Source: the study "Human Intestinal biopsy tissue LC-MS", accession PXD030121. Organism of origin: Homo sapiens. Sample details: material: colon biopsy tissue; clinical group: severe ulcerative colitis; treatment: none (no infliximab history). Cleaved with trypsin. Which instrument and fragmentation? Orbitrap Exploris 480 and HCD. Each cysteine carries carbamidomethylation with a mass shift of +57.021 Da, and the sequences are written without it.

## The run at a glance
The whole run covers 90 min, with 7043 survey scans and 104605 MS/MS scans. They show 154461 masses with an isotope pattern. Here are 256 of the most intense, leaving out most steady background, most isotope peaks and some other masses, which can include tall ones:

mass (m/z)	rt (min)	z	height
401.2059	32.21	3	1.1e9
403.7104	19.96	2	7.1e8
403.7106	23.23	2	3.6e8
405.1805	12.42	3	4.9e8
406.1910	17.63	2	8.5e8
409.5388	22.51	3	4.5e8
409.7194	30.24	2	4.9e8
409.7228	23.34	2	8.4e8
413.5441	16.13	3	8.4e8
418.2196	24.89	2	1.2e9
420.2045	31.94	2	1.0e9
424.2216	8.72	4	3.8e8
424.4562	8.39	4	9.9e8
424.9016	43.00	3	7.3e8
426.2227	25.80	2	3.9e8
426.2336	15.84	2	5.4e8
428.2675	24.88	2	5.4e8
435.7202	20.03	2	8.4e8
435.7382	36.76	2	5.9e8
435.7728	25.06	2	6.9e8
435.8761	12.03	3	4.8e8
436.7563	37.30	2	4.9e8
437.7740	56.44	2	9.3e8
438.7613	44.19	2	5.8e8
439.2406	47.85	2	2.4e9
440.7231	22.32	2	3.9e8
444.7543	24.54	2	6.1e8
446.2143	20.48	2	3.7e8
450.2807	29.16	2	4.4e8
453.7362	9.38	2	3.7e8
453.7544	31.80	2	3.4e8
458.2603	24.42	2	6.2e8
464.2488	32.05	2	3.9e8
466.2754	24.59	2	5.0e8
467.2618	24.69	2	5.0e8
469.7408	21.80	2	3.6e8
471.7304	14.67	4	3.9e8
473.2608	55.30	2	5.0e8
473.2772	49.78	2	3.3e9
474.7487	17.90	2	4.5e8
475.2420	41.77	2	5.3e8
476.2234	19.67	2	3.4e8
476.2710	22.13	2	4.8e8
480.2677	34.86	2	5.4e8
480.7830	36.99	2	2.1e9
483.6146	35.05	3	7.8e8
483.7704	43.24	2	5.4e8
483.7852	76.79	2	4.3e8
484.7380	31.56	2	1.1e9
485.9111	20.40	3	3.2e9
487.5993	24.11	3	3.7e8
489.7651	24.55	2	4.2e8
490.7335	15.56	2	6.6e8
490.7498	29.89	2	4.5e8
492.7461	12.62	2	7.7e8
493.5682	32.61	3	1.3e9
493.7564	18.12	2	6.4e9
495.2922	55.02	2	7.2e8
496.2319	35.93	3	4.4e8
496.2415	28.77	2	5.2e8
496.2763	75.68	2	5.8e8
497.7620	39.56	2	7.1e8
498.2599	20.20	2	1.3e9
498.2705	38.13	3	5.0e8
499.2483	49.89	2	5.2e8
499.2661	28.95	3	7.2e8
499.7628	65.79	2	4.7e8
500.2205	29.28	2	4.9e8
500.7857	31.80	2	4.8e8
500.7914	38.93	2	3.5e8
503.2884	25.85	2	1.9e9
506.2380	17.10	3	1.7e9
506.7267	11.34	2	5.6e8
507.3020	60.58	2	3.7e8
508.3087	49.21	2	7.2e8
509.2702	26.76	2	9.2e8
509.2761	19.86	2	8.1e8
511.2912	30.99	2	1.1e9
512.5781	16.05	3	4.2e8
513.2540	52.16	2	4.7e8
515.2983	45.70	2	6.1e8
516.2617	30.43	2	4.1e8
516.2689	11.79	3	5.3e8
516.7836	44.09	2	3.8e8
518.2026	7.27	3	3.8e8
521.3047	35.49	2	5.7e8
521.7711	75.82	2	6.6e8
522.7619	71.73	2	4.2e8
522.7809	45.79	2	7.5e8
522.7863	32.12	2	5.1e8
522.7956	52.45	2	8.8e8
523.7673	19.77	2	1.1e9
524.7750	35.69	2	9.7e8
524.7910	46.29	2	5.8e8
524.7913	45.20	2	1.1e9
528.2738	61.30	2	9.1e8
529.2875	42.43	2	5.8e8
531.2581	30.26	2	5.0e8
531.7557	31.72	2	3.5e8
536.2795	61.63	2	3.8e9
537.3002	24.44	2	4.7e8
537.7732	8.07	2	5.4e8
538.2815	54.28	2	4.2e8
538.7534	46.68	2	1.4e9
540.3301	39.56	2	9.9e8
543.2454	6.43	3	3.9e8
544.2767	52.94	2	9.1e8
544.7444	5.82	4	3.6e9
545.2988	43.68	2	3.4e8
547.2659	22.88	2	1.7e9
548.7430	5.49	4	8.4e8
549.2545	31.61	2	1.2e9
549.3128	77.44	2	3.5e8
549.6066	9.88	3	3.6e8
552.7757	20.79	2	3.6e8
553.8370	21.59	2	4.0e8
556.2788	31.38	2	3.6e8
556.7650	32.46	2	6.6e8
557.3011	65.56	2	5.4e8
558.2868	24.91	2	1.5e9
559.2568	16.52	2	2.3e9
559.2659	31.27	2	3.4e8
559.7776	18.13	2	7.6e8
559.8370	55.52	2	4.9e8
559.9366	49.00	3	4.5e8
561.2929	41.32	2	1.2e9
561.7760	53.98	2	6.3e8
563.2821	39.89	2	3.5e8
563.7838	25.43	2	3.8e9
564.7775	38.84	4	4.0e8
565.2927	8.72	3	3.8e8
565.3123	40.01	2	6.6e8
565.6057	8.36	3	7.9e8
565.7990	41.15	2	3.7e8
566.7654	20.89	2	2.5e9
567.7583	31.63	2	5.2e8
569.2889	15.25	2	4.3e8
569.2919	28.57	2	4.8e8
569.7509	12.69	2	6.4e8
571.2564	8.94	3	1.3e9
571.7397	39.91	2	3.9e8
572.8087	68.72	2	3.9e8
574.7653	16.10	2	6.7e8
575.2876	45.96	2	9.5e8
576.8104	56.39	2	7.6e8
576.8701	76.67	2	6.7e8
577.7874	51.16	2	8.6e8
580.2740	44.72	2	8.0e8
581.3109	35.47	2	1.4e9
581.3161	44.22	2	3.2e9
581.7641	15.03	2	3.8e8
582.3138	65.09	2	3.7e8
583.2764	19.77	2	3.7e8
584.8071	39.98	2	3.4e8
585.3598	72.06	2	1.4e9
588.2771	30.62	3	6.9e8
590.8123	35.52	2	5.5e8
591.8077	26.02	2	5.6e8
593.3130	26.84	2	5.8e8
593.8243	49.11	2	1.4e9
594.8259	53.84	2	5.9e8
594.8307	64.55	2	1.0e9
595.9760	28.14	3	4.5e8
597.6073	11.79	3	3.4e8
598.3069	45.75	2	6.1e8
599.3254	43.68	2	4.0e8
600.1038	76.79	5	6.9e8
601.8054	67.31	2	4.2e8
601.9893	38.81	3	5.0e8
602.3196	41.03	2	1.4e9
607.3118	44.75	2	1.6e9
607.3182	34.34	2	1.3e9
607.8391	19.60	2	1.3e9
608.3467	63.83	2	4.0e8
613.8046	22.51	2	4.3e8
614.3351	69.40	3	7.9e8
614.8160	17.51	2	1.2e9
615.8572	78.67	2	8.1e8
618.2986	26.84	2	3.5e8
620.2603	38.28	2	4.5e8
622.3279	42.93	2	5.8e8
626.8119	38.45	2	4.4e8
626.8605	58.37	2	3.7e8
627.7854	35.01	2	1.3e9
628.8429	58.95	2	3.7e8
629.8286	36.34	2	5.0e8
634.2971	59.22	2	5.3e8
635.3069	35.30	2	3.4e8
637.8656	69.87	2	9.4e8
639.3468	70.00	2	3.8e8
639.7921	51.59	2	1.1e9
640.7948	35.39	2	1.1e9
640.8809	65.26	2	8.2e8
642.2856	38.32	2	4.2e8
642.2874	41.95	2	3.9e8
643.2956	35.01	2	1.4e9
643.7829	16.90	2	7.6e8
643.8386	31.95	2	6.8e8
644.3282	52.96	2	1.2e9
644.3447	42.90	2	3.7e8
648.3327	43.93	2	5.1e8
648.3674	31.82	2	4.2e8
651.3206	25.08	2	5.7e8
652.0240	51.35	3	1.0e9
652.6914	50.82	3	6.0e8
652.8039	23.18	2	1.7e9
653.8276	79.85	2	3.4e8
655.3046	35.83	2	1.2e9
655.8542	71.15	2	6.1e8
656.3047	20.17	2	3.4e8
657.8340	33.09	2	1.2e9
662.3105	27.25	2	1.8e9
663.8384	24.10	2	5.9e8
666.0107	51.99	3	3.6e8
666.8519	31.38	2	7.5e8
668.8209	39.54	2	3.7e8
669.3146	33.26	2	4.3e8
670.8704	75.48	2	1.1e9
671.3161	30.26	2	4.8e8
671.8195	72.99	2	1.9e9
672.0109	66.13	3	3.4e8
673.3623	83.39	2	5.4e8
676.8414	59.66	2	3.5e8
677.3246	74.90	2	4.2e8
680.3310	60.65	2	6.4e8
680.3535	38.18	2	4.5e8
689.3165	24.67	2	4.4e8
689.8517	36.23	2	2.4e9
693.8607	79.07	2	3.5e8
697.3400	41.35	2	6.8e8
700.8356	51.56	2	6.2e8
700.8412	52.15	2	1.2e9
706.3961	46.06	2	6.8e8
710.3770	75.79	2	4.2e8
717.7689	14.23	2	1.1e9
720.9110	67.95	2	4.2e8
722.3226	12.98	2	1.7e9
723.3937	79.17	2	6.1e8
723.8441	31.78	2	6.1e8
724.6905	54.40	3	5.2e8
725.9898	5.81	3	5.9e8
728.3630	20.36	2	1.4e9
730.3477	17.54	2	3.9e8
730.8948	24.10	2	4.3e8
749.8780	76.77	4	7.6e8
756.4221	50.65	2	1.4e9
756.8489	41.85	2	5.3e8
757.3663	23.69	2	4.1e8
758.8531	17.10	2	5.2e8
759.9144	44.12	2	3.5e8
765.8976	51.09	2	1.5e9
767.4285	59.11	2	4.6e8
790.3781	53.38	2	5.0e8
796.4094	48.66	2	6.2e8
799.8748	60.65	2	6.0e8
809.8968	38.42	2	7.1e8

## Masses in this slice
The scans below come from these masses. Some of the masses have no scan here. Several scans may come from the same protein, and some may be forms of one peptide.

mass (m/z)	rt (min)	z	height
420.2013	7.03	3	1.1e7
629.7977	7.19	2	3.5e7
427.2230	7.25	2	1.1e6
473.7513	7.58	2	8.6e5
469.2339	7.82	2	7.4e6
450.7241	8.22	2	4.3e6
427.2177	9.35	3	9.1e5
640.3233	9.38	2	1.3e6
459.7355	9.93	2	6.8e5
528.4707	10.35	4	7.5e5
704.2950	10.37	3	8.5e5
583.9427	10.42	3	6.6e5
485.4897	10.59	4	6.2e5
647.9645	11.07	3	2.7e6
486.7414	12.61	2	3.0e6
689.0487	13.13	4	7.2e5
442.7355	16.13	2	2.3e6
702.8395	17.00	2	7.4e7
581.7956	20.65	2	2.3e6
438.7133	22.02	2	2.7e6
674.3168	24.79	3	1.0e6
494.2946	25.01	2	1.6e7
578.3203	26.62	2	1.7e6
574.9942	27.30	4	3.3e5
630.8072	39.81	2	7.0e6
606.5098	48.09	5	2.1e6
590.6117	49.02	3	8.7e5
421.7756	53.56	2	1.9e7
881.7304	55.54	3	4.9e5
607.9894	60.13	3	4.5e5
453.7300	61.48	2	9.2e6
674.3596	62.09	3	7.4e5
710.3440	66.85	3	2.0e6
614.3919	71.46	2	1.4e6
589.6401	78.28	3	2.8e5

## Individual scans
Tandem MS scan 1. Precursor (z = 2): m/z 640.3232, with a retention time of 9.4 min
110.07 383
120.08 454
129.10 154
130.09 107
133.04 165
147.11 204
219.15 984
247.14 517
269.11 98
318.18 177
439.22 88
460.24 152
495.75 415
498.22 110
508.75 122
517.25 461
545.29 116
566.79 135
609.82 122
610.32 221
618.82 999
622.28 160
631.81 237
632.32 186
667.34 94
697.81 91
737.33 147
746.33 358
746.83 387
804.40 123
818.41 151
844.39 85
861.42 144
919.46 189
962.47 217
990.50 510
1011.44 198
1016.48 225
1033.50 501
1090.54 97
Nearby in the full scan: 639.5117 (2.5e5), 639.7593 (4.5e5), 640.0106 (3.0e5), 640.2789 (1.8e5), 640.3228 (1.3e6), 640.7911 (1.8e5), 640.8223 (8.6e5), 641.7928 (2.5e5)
Likeliest peptide: FVATGHGK(+43.01)YEK (confidence 90%)
Ion assignments: 110.07 H immonium; 120.08 F immonium; 129.10 y1-H2O; 130.09 y1-NH3; 147.11 y1; 219.15 a2; 247.14 b2; 318.18 b3; 439.22 y3; 508.75 y9-NH3^2+; 517.25 y9^2+; 566.79 y10^2+; 610.32 y4; 631.81 parent-NH3^2+; 667.34 y5; 804.40 y6; 844.39 y7-NH3; 861.42 y7; 962.47 y8; 1016.48 y9-NH3; 1033.50 y9

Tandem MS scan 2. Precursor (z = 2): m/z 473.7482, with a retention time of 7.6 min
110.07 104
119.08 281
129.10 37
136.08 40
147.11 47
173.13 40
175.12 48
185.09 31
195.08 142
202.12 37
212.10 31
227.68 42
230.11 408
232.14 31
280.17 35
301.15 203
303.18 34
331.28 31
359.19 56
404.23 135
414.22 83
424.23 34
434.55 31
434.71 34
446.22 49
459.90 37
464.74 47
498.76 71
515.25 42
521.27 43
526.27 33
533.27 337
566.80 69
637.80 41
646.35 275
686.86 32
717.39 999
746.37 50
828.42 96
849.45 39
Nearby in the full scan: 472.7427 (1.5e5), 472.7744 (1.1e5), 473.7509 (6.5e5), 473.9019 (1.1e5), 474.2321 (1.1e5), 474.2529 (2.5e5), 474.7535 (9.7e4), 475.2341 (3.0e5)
Likeliest peptide: TQAIETAGR (confidence 99%)
Ion assignments: 175.12 y1; 202.12 a2; 212.10 b2-H2O; 230.11 b2; 232.14 y2; 301.15 b3; 303.18 y3; 359.19 y7^2+; 404.23 y4; 414.22 y8-H2O^2+; 464.74 parent-H2O^2+; 515.25 y5-H2O; 533.27 y5; 646.35 y6; 717.39 y7; 828.42 y8-NH3

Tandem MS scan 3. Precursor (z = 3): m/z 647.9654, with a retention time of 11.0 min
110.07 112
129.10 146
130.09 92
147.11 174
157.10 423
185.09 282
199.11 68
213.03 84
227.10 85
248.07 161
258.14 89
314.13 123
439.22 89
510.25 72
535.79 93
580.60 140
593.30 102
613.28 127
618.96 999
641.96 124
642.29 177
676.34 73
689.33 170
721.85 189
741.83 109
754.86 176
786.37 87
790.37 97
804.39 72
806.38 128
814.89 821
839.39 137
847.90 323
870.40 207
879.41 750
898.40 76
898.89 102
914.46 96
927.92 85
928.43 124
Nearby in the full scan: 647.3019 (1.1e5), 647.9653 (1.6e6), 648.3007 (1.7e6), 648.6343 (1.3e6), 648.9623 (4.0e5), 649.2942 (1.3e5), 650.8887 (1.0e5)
Likeliest peptide: SPEGEQEDRPGLHAYEK (confidence 99%)
Ion assignments: 110.07 H immonium; 129.10 y1-H2O; 130.09 y1-NH3; 147.11 y1; 157.10 a2; 185.09 b2; 199.11 int PE-CO; 227.10 int PE; 258.14 y2-H2O; 314.13 b3; 439.22 y3; 510.25 y4; 535.79 y9^2+; 593.30 y10^2+; 618.96 y16^3+; 641.96 parent-H2O^3+; 642.29 parent-NH3^3+; 721.85 y12^2+; 786.37 y13^2+; 806.38 y14-NH3^2+; 814.89 y14^2+; 870.40 y15-H2O^2+; 879.41 y15^2+; 898.40 b16^2+; 898.89 b16^2+ 13C; 914.46 y8; 927.92 y16^2+; 928.43 y16^2+ 13C

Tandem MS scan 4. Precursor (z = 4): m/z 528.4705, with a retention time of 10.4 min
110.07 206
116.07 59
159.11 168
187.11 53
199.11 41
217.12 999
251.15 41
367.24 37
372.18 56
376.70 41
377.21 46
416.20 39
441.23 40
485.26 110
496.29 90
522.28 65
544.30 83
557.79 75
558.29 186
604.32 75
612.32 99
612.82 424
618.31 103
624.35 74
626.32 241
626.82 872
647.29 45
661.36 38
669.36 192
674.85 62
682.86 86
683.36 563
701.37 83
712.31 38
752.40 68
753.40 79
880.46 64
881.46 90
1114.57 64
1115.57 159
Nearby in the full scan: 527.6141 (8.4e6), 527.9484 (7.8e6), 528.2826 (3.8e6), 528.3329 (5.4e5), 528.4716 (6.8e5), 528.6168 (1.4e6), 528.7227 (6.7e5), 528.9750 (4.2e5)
Likeliest peptide: SVEDEEEAVHEQCQHER (confidence 25%)
Ion assignments: 110.07 H immonium; 159.11 a2; 187.11 b2; 647.29 y10^2+

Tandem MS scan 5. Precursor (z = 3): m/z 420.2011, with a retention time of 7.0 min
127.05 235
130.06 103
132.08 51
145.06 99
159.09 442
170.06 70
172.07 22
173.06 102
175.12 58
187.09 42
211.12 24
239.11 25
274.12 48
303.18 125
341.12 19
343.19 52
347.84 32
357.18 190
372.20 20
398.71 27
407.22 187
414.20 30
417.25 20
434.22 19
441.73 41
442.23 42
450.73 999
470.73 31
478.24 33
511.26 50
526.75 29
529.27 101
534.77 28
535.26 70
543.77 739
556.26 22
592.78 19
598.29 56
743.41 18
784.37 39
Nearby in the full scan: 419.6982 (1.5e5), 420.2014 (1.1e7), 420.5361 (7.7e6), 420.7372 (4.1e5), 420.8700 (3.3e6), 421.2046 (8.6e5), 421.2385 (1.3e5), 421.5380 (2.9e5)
Likeliest peptide: GDWSQRPEQR (confidence 99%)
Ion assignments: 145.06 a2; 159.09 W immonium; 173.06 b2; 175.12 y1; 274.12 int WS; 303.18 y2; 341.12 b3-H2O; 343.19 y5^2+; 372.20 int SQR; 398.71 y6-NH3^2+; 407.22 y6^2+; 441.73 y7-H2O^2+; 442.23 y7-NH3^2+; 450.73 y7^2+; 511.26 y4-H2O; 529.27 y4; 534.77 y8-H2O^2+; 535.26 y8-NH3^2+; 543.77 y8^2+; 592.78 y9-NH3^2+

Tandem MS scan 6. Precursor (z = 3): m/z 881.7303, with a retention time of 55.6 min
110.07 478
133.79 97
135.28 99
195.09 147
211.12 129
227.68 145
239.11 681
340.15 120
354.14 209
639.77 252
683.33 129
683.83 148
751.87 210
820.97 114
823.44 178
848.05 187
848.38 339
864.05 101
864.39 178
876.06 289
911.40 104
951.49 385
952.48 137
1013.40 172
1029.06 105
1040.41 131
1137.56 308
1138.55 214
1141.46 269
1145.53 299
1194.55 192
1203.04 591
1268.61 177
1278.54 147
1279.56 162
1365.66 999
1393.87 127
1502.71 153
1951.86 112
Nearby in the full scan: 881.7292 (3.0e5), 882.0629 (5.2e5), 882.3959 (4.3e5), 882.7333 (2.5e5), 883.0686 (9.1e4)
Likeliest peptide: THDGTCNNLQHPMWGASLTAFER (confidence 90%)
Ion assignments: 110.07 H immonium; 211.12 a2; 239.11 b2; 354.14 b3; 639.77 b11^2+; 683.33 y12^2+; 683.83 y12^2+ 13C; 751.87 y13^2+; 823.44 y7; 848.05 y22^3+; 848.38 y22^3+ 13C; 876.06 parent-NH3^3+; 951.49 y9; 1013.40 b9; 1137.56 y10; 1141.46 b10; 1145.53 y20^2+; 1203.04 y21^2+; 1268.61 y11; 1278.54 b11; 1365.66 y12; 1502.71 y13

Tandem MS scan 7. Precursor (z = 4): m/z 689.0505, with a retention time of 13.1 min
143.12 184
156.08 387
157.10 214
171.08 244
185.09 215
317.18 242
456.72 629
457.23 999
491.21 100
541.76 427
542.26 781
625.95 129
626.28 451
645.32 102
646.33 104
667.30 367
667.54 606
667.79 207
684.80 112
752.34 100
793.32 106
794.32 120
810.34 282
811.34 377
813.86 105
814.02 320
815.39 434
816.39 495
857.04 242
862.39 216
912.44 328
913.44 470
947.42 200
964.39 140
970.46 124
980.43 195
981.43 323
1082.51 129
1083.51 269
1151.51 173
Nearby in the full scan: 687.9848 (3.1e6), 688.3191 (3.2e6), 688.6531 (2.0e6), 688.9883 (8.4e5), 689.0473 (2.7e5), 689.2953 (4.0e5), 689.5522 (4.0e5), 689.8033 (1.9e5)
Likeliest peptide: SPEGEQEDRPGLHAYEKEDSDEVH (confidence 60%)
Ion assignments: 156.08 y1; 157.10 a2; 185.09 b2; 684.80 parent-NH3^4+; 752.34 b14^2+; 814.02 y21^3+; 857.04 y22^3+

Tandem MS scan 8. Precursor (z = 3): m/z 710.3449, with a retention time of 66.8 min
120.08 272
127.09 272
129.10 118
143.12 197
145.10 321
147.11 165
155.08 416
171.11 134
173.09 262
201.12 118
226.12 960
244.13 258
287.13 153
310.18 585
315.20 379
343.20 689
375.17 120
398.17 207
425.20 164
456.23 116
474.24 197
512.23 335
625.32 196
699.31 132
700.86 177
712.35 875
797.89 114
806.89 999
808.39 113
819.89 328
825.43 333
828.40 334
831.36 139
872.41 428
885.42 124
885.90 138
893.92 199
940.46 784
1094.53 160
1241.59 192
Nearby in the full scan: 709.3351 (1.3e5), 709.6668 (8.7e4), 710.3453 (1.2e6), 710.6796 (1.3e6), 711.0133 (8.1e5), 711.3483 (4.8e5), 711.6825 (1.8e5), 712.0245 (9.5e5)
Likeliest peptide: ATAVMPDGQFK(+43.01)DISLSDYK (confidence 80%)
Ion assignments: 120.08 F immonium; 129.10 y1-H2O; 143.12 int AV-CO; 145.10 a2; 147.11 y1; 155.08 b2-H2O; 171.11 int AV; 173.09 b2; 201.12 int IS; 226.12 b3-H2O; 244.13 b3; 287.13 int K(+43.01)D; 310.18 y2; 315.20 a4; 343.20 b4; 398.17 int PDGQ; 425.20 y3; 456.23 b5-H2O; 474.24 b5; 512.23 y4; 625.32 y5; 712.35 y6; 819.89 y14-NH3^2+; 825.43 y7; 828.40 y14^2+; 893.92 y15^2+; 940.46 y8; 1094.53 y9-NH3

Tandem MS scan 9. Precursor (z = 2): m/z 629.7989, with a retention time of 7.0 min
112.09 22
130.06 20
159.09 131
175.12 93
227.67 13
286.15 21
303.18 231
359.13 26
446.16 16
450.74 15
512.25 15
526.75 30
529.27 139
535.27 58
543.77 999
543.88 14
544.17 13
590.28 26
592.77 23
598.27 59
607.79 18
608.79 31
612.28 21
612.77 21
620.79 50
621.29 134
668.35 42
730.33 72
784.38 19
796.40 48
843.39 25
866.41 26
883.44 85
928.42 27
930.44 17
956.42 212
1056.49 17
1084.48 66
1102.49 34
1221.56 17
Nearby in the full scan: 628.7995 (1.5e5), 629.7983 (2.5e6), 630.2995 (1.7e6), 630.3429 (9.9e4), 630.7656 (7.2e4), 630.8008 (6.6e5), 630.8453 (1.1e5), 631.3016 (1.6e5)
The same neutral mass as scan 5, in a different charge state and at about the same time. Recurring here: that scan's y1, y2, y4, y7^2+ and y8^2+.
Likeliest peptide: GDWSQRPEQR (confidence 99%)
Ion assignments: 112.09 R-NH3 immonium; 159.09 W immonium; 175.12 y1; 286.15 y2-NH3; 303.18 y2; 359.13 b3; 446.16 b4; 450.74 y7^2+; 512.25 y4-NH3; 529.27 y4; 535.27 y8-NH3^2+; 543.77 y8^2+; 592.77 y9-NH3^2+; 620.79 parent-H2O^2+; 621.29 parent-NH3^2+; 668.35 y5-NH3; 730.33 b6; 796.40 y6-NH3; 883.44 y7-NH3; 928.42 a8; 956.42 b8; 1056.49 a9; 1084.48 b9

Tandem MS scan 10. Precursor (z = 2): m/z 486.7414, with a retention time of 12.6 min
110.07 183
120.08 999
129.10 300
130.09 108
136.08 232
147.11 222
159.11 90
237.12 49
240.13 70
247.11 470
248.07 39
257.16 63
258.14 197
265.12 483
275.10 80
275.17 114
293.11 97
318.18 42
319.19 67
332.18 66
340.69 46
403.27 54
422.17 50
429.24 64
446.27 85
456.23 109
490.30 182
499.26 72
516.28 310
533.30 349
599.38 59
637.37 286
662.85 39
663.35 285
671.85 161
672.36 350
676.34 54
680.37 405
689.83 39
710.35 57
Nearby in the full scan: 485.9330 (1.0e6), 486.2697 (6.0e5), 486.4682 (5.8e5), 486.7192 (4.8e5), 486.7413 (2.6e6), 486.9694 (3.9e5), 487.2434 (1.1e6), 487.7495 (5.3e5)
Likeliest peptide: EYFSK(+43.01)QK (confidence 90%)
Ion assignments: 120.08 F immonium; 129.10 y1-H2O; 130.09 y1-NH3; 136.08 Y immonium; 147.11 y1; 257.16 y2-H2O; 258.14 y2-NH3; 265.12 a2; 275.10 b2-H2O; 275.17 y2; 293.11 b2; 332.18 y5-NH3^2+; 340.69 y5^2+; 422.17 b3-H2O; 429.24 y3-NH3; 446.27 y3; 516.28 y4-NH3; 533.30 y4; 663.35 y5-NH3; 680.37 y5

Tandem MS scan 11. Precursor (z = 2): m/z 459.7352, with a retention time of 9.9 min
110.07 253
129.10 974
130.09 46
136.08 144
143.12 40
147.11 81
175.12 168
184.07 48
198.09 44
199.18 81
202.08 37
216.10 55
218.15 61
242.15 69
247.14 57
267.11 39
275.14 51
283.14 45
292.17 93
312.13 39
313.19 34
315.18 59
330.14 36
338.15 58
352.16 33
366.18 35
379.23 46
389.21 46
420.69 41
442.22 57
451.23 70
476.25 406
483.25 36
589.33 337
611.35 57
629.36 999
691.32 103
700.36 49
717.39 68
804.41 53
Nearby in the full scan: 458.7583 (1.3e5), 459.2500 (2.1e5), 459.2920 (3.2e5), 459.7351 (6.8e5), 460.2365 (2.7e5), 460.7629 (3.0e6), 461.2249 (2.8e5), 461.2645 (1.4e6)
Likeliest peptide: GGSQLSVDR (confidence 99%)
Ion assignments: 175.12 y1; 184.07 b3-H2O; 202.08 b3; 312.13 b4-H2O; 330.14 b4; 389.21 y3; 476.25 y4; 589.33 y5; 700.36 y6-NH3; 717.39 y6

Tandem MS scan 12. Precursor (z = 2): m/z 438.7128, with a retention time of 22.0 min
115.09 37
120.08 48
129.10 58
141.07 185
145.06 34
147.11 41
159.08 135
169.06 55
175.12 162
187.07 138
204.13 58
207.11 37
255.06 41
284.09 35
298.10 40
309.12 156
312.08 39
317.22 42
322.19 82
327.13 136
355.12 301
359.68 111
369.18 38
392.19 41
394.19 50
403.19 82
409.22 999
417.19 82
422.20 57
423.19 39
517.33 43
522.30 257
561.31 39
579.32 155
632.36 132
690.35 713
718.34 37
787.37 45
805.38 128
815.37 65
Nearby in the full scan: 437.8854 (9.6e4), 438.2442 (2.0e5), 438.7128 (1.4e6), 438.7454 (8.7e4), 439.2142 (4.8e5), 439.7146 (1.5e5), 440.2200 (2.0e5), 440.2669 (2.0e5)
Likeliest peptide: ADE(-18.01)GISFR (confidence 90%)
Ion assignments: 120.08 F immonium; 159.08 a2; 169.06 b2-H2O; 175.12 y1; 187.07 b2; 284.09 int DE(-18.01)G; 298.10 b3; 322.19 y2; 327.13 a4; 355.12 b4; 369.18 int E(-18.01)GIS; 392.19 y3-NH3; 394.19 y7-H2O^2+; 403.19 y7^2+; 409.22 y3; 522.30 y4; 561.31 y5-H2O; 579.32 y5; 690.35 y6; 787.37 y7-H2O; 805.38 y7

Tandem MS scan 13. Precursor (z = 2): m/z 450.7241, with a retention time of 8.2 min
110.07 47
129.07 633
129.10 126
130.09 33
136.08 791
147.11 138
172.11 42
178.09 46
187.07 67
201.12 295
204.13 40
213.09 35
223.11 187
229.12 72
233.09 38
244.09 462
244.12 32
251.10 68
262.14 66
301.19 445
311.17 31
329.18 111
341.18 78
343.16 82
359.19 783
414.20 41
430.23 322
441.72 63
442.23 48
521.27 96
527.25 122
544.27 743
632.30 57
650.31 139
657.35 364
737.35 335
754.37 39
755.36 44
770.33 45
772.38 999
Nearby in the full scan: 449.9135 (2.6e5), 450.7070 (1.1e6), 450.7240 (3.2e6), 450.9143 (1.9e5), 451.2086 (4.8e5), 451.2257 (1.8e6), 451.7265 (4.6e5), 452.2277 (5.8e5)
Likeliest peptide: GADINAPDK (confidence 99%)
Ion assignments: 129.07 b2; 129.10 y1-H2O; 130.09 y1-NH3; 147.11 y1; 187.07 int AD; 201.12 int DI-CO; 213.09 int PD; 229.12 int DI; 244.09 b3; 262.14 y2; 329.18 y6^2+; 341.18 y3-H2O; 343.16 int DIN; 359.19 y3; 414.20 int ADIN; 430.23 y4; 441.72 parent-H2O^2+; 527.25 y5-NH3; 544.27 y5; 657.35 y6; 754.37 y7-H2O; 755.36 y7-NH3; 772.38 y7

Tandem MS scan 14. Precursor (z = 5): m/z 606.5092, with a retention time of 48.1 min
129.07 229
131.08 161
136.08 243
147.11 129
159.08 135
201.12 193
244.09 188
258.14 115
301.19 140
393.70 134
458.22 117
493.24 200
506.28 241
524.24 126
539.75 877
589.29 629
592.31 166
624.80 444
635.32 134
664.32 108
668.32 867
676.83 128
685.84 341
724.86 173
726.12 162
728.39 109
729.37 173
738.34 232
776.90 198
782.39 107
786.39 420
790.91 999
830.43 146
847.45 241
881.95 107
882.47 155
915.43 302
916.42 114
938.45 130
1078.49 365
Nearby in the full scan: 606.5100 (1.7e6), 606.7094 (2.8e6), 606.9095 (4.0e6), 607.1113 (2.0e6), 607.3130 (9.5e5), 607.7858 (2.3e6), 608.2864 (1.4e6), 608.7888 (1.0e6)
Against scan 13, this peptide measures about 2128.08 Da heavier. Recurring here: that scan's b2, b3 and y1.
Likeliest peptide: GADINAPDKHHITPLLSAVYEGHVSCVK (confidence 99%)
Ion assignments: 129.07 b2; 131.08 int SA-CO; 136.08 Y immonium; 147.11 y1; 159.08 int SA; 201.12 int LS; 244.09 b3; 258.14 int SAV; 393.70 y7^2+; 458.22 y8^2+; 493.24 y4; 524.24 b6-H2O; 539.75 y9^2+; 589.29 y10^2+; 592.31 y5; 624.80 y11^2+; 635.32 b12^2+; 668.32 y12^2+; 676.83 b13-H2O^2+; 685.84 b13^2+; 724.86 y13^2+; 729.37 y6; 782.39 b15-NH3^2+; 786.39 y7; 790.91 b15^2+; 847.45 b16^2+; 915.43 y8; 1078.49 y9

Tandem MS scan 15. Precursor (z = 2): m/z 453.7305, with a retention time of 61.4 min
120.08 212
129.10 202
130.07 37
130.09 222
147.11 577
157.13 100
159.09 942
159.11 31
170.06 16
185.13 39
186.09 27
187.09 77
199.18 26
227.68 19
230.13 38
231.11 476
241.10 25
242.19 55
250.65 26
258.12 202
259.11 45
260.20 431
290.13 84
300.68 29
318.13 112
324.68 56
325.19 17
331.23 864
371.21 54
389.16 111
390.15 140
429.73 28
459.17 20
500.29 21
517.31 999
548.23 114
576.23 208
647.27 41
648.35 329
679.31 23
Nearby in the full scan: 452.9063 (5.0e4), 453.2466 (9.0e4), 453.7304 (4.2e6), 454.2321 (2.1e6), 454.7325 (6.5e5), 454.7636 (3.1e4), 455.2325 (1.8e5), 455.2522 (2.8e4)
Likeliest peptide: (-18.01)-EFMWALK (confidence 75%)
Ion assignments: 120.08 F immonium; 129.10 y1-H2O; 130.09 y1-NH3; 147.11 y1; 157.13 int AL-CO; 159.09 W immonium; 185.13 int AL; 230.13 int WA-CO; 231.11 a2; 241.10 b2-H2O; 242.19 y2-H2O; 250.65 y4-NH3^2+; 258.12 int WA; 259.11 b2; 260.20 y2; 290.13 int MW-CO; 318.13 int MW; 324.68 y5^2+; 331.23 y3; 371.21 int WAL; 389.16 int MWA; 390.15 b3; 500.29 y4-NH3; 517.31 y4; 548.23 a4; 576.23 b4; 647.27 b5; 648.35 y5

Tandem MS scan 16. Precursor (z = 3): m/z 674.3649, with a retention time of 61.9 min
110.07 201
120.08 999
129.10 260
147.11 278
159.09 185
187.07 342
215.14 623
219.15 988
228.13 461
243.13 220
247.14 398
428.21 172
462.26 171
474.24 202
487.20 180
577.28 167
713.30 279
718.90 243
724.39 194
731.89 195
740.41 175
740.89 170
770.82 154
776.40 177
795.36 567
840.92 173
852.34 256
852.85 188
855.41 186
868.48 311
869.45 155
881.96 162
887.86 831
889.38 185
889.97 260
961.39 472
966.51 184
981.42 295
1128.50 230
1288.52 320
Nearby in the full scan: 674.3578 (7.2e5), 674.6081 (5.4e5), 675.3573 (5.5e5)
Likeliest peptide: EIGELTQLK(+43.01)ELHIQGNR (confidence 30%)
Ion assignments: 110.07 H immonium; 215.14 a2; 243.13 b2; 474.24 y4; 724.39 y6; 731.89 y12-NH3^2+; 740.41 y12^2+; 889.97 y15^2+; 966.51 y8

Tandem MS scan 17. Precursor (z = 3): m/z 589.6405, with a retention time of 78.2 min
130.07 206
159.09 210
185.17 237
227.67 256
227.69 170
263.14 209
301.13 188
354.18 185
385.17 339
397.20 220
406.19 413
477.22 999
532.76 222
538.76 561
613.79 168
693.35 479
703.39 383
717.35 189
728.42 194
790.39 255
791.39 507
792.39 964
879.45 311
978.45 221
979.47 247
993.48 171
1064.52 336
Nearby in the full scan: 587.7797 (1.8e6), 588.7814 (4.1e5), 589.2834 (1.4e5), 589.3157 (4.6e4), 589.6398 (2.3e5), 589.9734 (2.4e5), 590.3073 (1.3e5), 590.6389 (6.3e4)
Likeliest peptide: APGQPELWNALLAACR (confidence 90%)
Ion assignments: 159.09 W immonium; 301.13 int WN; 354.18 b4; 406.19 y3; 477.22 y4; 693.35 b7; 703.39 y6; 791.39 y14-NH3^2+; 993.48 b9; 1064.52 b10

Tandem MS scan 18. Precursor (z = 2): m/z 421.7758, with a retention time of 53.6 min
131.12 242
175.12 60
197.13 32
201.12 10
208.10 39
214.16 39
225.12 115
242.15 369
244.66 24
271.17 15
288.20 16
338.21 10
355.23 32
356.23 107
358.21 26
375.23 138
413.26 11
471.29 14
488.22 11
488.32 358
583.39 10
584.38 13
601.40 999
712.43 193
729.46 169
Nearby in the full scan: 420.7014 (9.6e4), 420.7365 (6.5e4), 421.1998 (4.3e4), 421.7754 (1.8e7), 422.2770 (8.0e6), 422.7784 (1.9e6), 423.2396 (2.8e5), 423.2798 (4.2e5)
Likeliest peptide: LQILSLR (confidence 99%)
Ion assignments: 175.12 y1; 201.12 int LS; 214.16 a2; 225.12 b2-NH3; 242.15 b2; 244.66 y4^2+; 271.17 y2-NH3; 288.20 y2; 338.21 b3-NH3; 355.23 b3; 356.23 y6-H2O^2+; 358.21 y3-NH3; 375.23 y3; 413.26 parent-NH3^2+; 471.29 y4-NH3; 488.32 y4; 583.39 y5-H2O; 584.38 y5-NH3; 601.40 y5; 712.43 y6-NH3; 729.46 y6

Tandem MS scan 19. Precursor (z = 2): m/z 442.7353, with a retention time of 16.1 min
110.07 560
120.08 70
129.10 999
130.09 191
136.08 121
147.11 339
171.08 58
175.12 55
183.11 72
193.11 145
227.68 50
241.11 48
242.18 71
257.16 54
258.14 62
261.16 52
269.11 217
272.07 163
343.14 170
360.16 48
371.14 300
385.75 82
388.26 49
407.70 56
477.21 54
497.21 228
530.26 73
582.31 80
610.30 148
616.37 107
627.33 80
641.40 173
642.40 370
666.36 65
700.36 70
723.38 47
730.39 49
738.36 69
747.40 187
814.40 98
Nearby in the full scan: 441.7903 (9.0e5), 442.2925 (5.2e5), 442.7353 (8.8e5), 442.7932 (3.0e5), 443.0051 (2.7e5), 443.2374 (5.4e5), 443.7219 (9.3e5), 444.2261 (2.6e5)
Likeliest peptide: HMLDLQK (confidence 99%)
Ion assignments: 110.07 H immonium; 129.10 y1-H2O; 130.09 y1-NH3; 147.11 y1; 241.11 a2; 257.16 y2-H2O; 258.14 y2-NH3; 269.11 b2; 360.16 int MLD; 388.26 y3; 497.21 b4; 610.30 b5; 616.37 y5; 730.39 y6-NH3; 738.36 b6; 747.40 y6

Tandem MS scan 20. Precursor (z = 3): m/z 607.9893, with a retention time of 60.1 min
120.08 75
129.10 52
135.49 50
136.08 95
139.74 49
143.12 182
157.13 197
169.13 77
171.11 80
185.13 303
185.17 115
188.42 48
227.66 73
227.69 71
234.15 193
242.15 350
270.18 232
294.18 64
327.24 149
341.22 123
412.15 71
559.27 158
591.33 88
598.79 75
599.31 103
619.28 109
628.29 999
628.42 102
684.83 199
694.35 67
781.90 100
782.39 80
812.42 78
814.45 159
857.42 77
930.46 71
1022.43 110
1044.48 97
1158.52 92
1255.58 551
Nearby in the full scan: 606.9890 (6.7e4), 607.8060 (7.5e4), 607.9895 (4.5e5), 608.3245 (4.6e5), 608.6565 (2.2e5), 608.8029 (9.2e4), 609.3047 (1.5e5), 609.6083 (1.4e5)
Likeliest peptide: LAGIVIPNDGLCHLDSK (confidence 98%)
Ion assignments: 129.10 y1-H2O; 143.12 int GI-CO; 157.13 a2; 171.11 int GI; 185.13 b2; 234.15 y2; 242.15 b3; 270.18 int GIV; 341.22 int AGIV; 619.28 y11-H2O^2+; 628.29 y11^2+; 684.83 y12^2+; 781.90 y14-H2O^2+; 782.39 y14-NH3^2+; 1044.48 y9; 1158.52 y10; 1255.58 y11

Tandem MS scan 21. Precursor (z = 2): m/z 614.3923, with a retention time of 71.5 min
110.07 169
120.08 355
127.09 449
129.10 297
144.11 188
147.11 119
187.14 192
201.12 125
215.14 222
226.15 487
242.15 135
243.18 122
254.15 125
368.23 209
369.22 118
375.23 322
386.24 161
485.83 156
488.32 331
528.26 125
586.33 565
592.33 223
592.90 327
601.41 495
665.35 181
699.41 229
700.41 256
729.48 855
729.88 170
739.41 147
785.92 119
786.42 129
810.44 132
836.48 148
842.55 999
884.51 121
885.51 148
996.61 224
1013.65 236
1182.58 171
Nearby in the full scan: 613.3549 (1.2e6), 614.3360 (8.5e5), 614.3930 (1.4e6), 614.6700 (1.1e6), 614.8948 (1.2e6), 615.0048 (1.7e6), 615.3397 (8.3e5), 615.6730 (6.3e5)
Likeliest peptide: LTK(+43.01)LQILSLR (confidence 90%)
Ion assignments: 187.14 a2; 215.14 b2; 368.23 b3-H2O; 369.22 b3-NH3; 375.23 y3; 386.24 b3; 488.32 y4; 842.55 y7; 996.61 y8-NH3; 1013.65 y8

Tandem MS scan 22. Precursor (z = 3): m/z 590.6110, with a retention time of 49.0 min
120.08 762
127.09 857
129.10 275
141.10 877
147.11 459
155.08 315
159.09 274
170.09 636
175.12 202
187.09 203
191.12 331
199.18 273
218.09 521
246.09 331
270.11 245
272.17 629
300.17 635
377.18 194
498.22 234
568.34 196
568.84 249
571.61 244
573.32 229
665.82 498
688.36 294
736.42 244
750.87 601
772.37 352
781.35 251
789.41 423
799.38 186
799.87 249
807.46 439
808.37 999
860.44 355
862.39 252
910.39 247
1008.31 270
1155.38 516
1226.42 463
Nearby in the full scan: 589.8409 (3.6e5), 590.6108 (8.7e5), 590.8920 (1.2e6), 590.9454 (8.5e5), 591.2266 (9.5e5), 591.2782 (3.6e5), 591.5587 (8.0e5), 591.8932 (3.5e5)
Likeliest peptide: GPDGLTAFEATDNQAIK, carrying a sodium ion in place of a proton (+21.982 Da) at an undetermined site (confidence 40%)
Ion assignments: 120.08 F immonium; 127.09 a2; 129.10 y1-H2O; 147.11 y1; 155.08 b2; 270.11 b3; 571.61 y16^3+; 665.82 y12^2+; 688.36 y6; 750.87 y14^2+; 772.37 y7-NH3; 789.41 y7; 799.38 y15-H2O^2+; 799.87 y15-NH3^2+; 808.37 y15^2+; 860.44 y8; 910.39 b9

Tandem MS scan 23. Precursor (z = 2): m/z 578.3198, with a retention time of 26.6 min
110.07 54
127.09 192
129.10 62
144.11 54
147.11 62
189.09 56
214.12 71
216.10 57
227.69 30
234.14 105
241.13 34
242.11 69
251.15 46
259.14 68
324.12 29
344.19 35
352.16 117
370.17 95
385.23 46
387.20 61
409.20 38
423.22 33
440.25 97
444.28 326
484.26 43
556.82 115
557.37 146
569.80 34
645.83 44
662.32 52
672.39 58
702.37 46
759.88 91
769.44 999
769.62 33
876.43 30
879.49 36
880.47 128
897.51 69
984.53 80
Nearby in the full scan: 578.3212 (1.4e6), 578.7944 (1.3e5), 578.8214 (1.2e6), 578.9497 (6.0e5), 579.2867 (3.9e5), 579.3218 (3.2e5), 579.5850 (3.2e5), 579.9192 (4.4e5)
Likeliest peptide: K(+43.01)SQPDLPISK (confidence 85%)
Ion assignments: 129.10 y1-H2O; 144.11 a1; 147.11 y1; 216.10 int SQ; 234.14 y2; 241.13 b2-H2O; 242.11 b2-NH3; 259.14 b2; 370.17 b3-NH3; 385.23 y7^2+; 387.20 b3; 423.22 int PDLP; 440.25 y8-H2O^2+; 444.28 y4; 484.26 b4; 557.37 y5; 672.39 y6; 769.44 y7; 879.49 y8-H2O; 880.47 y8-NH3; 897.51 y8; 984.53 y9

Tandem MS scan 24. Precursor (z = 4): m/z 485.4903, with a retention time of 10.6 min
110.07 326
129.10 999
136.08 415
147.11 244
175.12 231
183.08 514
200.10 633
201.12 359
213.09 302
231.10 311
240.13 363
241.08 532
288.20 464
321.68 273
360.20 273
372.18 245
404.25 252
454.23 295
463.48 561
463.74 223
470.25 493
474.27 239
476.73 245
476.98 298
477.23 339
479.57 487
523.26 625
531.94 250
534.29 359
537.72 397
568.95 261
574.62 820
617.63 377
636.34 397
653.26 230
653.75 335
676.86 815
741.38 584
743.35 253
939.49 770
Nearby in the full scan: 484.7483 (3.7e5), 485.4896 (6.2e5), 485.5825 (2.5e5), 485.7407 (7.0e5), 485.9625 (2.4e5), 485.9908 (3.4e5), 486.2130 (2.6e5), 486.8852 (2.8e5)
Likeliest peptide: AQEEEGVEKPAETHLSGK (confidence 90%)
Ion assignments: 110.07 H immonium; 129.10 y1-H2O; 147.11 y1; 183.08 b2-NH3; 200.10 b2; 321.68 y6^2+; 404.25 y4; 470.25 y9^2+; 534.29 y10^2+; 676.86 y13^2+; 741.38 y14^2+; 939.49 y9

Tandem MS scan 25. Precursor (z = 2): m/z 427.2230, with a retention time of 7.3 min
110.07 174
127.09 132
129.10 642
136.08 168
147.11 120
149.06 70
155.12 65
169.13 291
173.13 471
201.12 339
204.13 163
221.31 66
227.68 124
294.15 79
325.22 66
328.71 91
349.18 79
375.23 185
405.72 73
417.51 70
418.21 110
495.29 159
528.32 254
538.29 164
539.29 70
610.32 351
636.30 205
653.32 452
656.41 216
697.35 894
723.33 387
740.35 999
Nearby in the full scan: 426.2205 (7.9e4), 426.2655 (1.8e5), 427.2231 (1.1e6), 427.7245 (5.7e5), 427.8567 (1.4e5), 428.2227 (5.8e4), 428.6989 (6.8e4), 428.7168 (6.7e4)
Likeliest peptide: LSDYK(+43.01)GK (confidence 90%)
Ion assignments: 129.10 y1-H2O; 136.08 Y immonium; 147.11 y1; 173.13 a2; 201.12 b2; 204.13 y2; 375.23 y3; 538.29 y4; 636.30 y5-NH3; 653.32 y5; 723.33 y6-NH3; 740.35 y6

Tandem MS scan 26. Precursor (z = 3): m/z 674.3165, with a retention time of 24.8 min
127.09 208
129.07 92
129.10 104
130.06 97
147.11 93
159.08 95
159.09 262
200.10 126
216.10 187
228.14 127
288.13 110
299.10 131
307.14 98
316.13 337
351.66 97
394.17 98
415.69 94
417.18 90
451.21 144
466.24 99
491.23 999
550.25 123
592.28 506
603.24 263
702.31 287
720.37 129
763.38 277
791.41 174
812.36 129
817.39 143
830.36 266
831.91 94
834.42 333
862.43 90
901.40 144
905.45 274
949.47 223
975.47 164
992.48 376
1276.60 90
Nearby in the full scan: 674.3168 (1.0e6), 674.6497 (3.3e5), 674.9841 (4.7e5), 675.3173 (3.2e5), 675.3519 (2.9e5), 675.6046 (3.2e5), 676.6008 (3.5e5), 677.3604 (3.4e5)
Likeliest peptide: WETGEVQAQSAAK(+43.01)TPSCK (confidence 90%)
Ion assignments: 129.10 y1-H2O; 147.11 y1; 159.08 int TG; 159.09 W immonium; 200.10 int QA; 228.14 int VQ; 288.13 y5-NH3^2+; 307.14 y2; 316.13 b2; 394.17 y3; 417.18 b3; 491.23 y4; 592.28 y5; 603.24 b5; 702.31 b6; 763.38 y6; 812.36 b7-H2O; 817.39 y7-NH3; 830.36 b7; 834.42 y7; 901.40 b8; 905.45 y8; 992.48 y9

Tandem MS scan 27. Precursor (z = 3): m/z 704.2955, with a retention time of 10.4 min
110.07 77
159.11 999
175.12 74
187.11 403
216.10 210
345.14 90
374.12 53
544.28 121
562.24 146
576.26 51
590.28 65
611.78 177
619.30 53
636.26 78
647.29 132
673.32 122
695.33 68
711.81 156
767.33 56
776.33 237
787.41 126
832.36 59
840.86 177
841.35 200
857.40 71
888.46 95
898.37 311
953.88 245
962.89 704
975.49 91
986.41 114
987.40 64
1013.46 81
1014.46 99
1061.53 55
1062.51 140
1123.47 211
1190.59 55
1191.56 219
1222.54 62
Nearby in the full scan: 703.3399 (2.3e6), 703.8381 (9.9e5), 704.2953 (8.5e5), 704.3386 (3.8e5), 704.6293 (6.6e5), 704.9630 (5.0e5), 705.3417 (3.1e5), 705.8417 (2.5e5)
Likeliest peptide: SVEDEEEAVHEQCQHER (confidence 99%)
Ion assignments: 110.07 H immonium; 159.11 a2; 175.12 y1; 187.11 b2; 562.24 y8^2+; 611.78 y9^2+; 647.29 y10^2+; 711.81 y11^2+; 767.33 y12-H2O^2+; 776.33 y12^2+; 832.36 y13-NH3^2+; 840.86 y13^2+; 898.37 y14^2+; 953.88 y15-H2O^2+; 962.89 y15^2+; 986.41 y7; 1123.47 y8; 1222.54 y9

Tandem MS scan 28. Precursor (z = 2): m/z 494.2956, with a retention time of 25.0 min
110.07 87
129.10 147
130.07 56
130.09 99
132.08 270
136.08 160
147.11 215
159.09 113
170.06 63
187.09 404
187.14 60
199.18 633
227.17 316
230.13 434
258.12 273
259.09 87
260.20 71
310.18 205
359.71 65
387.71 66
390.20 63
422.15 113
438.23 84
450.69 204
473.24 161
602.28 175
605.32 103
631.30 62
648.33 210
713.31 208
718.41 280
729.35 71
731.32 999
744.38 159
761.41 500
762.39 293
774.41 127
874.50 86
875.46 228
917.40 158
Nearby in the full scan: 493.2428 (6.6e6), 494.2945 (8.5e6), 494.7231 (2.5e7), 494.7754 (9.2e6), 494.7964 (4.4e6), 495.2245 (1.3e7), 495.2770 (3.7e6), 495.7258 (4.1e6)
Likeliest peptide: LLLSK(+43.01)GADK (confidence 90%)
Ion assignments: 129.10 y1-H2O; 130.09 y1-NH3; 147.11 y1; 187.09 y4-NH3^2+; 199.18 a2; 227.17 b2; 390.20 y4; 631.30 y6-NH3; 648.33 y6; 744.38 y7-NH3; 761.41 y7; 874.50 y8

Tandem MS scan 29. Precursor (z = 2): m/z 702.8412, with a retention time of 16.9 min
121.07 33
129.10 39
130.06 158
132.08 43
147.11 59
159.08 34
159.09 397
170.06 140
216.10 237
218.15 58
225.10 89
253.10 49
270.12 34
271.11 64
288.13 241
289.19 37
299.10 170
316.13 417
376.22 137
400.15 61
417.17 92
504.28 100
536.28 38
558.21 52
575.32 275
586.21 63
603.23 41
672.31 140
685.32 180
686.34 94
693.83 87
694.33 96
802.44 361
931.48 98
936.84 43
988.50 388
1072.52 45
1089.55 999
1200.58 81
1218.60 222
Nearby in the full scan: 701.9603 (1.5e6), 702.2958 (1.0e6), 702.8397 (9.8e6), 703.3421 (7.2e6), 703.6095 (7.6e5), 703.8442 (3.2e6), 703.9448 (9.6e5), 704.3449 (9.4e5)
Against scan 26, this peptide measures about 616.26 Da lighter. The peaks in common include scan 26's b2, b3 and y1. Shifted by that mass: that scan's y8 to 289.19 (y3 here), y9 to 376.22 (y4 here).
Likeliest peptide: WETGEVQAQSAAK (confidence 99%)
Ion assignments: 129.10 y1-H2O; 147.11 y1; 159.08 int TG; 159.09 W immonium; 218.15 y2; 288.13 a2; 289.19 y3; 316.13 b2; 376.22 y4; 417.17 b3; 504.28 y5; 536.28 y11-H2O^2+; 575.32 y6; 686.34 y7-NH3; 693.83 parent-H2O^2+; 694.33 parent-NH3^2+; 802.44 y8; 931.48 y9; 988.50 y10; 1072.52 y11-NH3; 1089.55 y11; 1200.58 y12-H2O; 1218.60 y12

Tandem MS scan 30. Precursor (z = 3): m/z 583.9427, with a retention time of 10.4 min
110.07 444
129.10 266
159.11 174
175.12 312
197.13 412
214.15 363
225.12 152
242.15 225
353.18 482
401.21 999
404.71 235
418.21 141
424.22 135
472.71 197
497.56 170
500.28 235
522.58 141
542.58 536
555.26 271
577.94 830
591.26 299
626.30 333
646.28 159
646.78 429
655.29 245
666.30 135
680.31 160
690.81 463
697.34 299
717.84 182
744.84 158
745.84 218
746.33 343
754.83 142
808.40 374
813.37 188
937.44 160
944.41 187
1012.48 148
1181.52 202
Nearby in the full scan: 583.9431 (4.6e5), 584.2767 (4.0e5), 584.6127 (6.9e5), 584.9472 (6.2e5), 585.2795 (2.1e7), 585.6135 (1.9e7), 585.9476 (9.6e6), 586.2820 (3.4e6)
Likeliest peptide: QLQAQDEEGGGHVPER (confidence 99%)
Ion assignments: 110.07 H immonium; 175.12 y1; 197.13 int VP; 214.15 a2; 225.12 b2-NH3; 242.15 b2; 353.18 b3-NH3; 401.21 y3; 404.71 y8^2+; 424.22 b4-NH3; 500.28 y4; 577.94 parent-H2O^3+; 591.26 y11^2+; 646.28 y12-H2O^2+; 646.78 y12-NH3^2+; 655.29 y12^2+; 666.30 b13-H2O^2+; 690.81 y13^2+; 745.84 y14-H2O^2+; 746.33 y14-NH3^2+; 754.83 y14^2+; 808.40 y8; 813.37 b7; 937.44 y9; 1181.52 y11

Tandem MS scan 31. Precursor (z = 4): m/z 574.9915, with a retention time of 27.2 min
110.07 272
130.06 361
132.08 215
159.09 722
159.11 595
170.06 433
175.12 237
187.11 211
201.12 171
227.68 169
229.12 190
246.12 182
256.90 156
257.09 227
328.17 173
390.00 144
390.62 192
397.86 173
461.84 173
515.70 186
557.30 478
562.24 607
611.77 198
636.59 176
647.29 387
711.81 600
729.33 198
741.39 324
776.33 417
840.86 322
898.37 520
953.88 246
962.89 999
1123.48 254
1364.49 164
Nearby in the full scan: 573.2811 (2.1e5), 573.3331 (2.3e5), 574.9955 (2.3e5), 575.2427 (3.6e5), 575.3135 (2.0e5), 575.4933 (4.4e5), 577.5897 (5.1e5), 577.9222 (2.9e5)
Relative to scan 27, this peptide measures about 186.07 Da heavier. The peaks in common include scan 27's y8^2+, y9^2+, y10^2+, y11^2+, y12^2+, y13^2+, y14^2+ and y15^2+.
Likeliest peptide: WSVEDEEEAVHEQCQHER (confidence 99%)
Ion assignments: 110.07 H immonium; 159.09 W immonium; 159.11 int SV-CO; 175.12 y1; 187.11 int SV; 201.12 int VE-CO; 229.12 int VE; 246.12 a2; 562.24 y8^2+; 611.77 y9^2+; 647.29 y10^2+; 711.81 y11^2+; 776.33 y12^2+; 840.86 y13^2+; 898.37 y14^2+; 953.88 y15-H2O^2+; 962.89 y15^2+; 1123.48 y8

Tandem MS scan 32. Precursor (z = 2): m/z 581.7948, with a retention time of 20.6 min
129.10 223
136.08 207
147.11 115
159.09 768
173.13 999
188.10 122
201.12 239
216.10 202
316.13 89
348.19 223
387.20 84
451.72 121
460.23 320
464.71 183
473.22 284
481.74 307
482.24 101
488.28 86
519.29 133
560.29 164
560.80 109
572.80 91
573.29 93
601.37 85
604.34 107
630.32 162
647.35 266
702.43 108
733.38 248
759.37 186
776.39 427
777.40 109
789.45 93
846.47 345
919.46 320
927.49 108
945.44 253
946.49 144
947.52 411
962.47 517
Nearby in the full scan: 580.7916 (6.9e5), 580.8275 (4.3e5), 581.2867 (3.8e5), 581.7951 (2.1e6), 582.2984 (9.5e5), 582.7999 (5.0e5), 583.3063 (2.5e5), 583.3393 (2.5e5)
Likeliest peptide: SLWEQK(+43.01)GGSK (confidence 90%)
Ion assignments: 129.10 y1-H2O; 147.11 y1; 159.09 W immonium; 173.13 a2; 201.12 b2; 316.13 int WE; 348.19 y4; 387.20 b3; 473.22 y8-NH3^2+; 481.74 y8^2+; 519.29 y5; 573.29 parent-NH3^2+; 630.32 y6-NH3; 647.35 y6; 759.37 y7-NH3; 776.39 y7; 945.44 y8-NH3; 962.47 y8

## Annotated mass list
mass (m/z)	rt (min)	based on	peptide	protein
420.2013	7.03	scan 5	GDWSQRPEQR	LSP1
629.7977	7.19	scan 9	GDWSQRPEQR	LSP1
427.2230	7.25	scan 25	LSDYK(+43.01)GK	PRDX1 (or a close relative)
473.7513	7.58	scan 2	TQAIETAGR	LSP1
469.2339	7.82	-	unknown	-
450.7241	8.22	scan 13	GADINAPDK	MTPN
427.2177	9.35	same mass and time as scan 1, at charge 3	FVATGHGK(+43.01)YEK	LSP1
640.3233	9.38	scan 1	FVATGHGK(+43.01)YEK	LSP1
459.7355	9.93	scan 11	GGSQLSVDR	PXDN
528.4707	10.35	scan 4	SVEDEEEAVHEQCQHER (only a guess)	LSP1, if the peptide is right
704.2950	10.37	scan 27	SVEDEEEAVHEQCQHER	LSP1
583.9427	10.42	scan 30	QLQAQDEEGGGHVPER	LSP1
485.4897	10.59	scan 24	AQEEEGVEKPAETHLSGK	DDRGK1
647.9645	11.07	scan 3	SPEGEQEDRPGLHAYEK	LSP1
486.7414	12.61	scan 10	EYFSK(+43.01)QK	PRDX1
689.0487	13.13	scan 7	SPEGEQEDRPGLHAYEKEDSDEVH (uncertain)	LSP1, if the peptide is right
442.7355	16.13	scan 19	HMLDLQK	SH3GLB2
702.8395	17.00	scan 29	WETGEVQAQSAAK	LSP1
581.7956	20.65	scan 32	SLWEQK(+43.01)GGSK	LSP1
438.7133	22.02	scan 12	ADE(-18.01)GISFR	PRDX1
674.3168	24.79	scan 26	WETGEVQAQSAAK(+43.01)TPSCK	LSP1
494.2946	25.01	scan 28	LLLSK(+43.01)GADK	MTPN
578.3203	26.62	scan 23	K(+43.01)SQPDLPISK	LSP1
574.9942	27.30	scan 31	WSVEDEEEAVHEQCQHER	LSP1
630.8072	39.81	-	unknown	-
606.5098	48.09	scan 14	GADINAPDKHHITPLLSAVYEGHVSCVK	MTPN
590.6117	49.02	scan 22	GPDGLTAFEATDNQAIK with a sodium ion in place of a proton (+21.982 Da); the site is not settled (only a guess)	MTPN, if the peptide is right
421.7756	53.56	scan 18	LQILSLR	RSU1
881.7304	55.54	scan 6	THDGTCNNLQHPMWGASLTAFER	PXDN
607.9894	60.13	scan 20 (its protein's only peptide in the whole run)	LAGIVIPNDGLCHLDSK	ITGB6 (rests on one peptide)
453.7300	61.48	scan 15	(-18.01)-EFMWALK (uncertain)	MTPN, if the peptide is right
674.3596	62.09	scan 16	EIGELTQLK(+43.01)ELHIQGNR (only a guess)	RSU1, if the peptide is right
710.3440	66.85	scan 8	ATAVMPDGQFK(+43.01)DISLSDYK (uncertain)	PRDX1, if the peptide is right
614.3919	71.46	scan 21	LTK(+43.01)LQILSLR	RSU1
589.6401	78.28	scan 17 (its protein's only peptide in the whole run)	APGQPELWNALLAACR	ANKZF1 (rests on one peptide)

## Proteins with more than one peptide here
- Scans 1, 2, 3, 5, 9, 23, 26, 27, 29, 30, 31 and 32: 11 peptides of Lymphocyte-specific protein 1 (LSP1, P33241). These scans cover residues 23-40, 43-58, 82-91, 111-127, 217-226, 235-243, 267-284, 295-304 and 320-330 of its 339 residues. Scans 4 and 7 may belong here too.
- Scans 6 and 11: 2 peptides of Peroxidasin homolog (PXDN, Q92626). These scans cover residues 469-477 and 743-765 of its 1479 residues.
- Scans 10, 12 and 25: 3 peptides of Peroxiredoxin-1 (PRDX1, Q06830). These scans cover residues 31-37, 121-128 and 193-199 of its 199 residues. 1 of the peptides could also come from a close relative. Scan 8 may belong here too.
- Scans 13, 14 and 28: 3 peptides of Myotrophin (MTPN, P58546). These scans cover residues 58-94 of its 118 residues. Scans 15 and 22 may belong here too.
- Scans 18 and 21: 2 peptides of Ras suppressor protein 1 (RSU1, Q15404). These scans cover residues 156-165 of its 277 residues. Scan 16 may belong here too.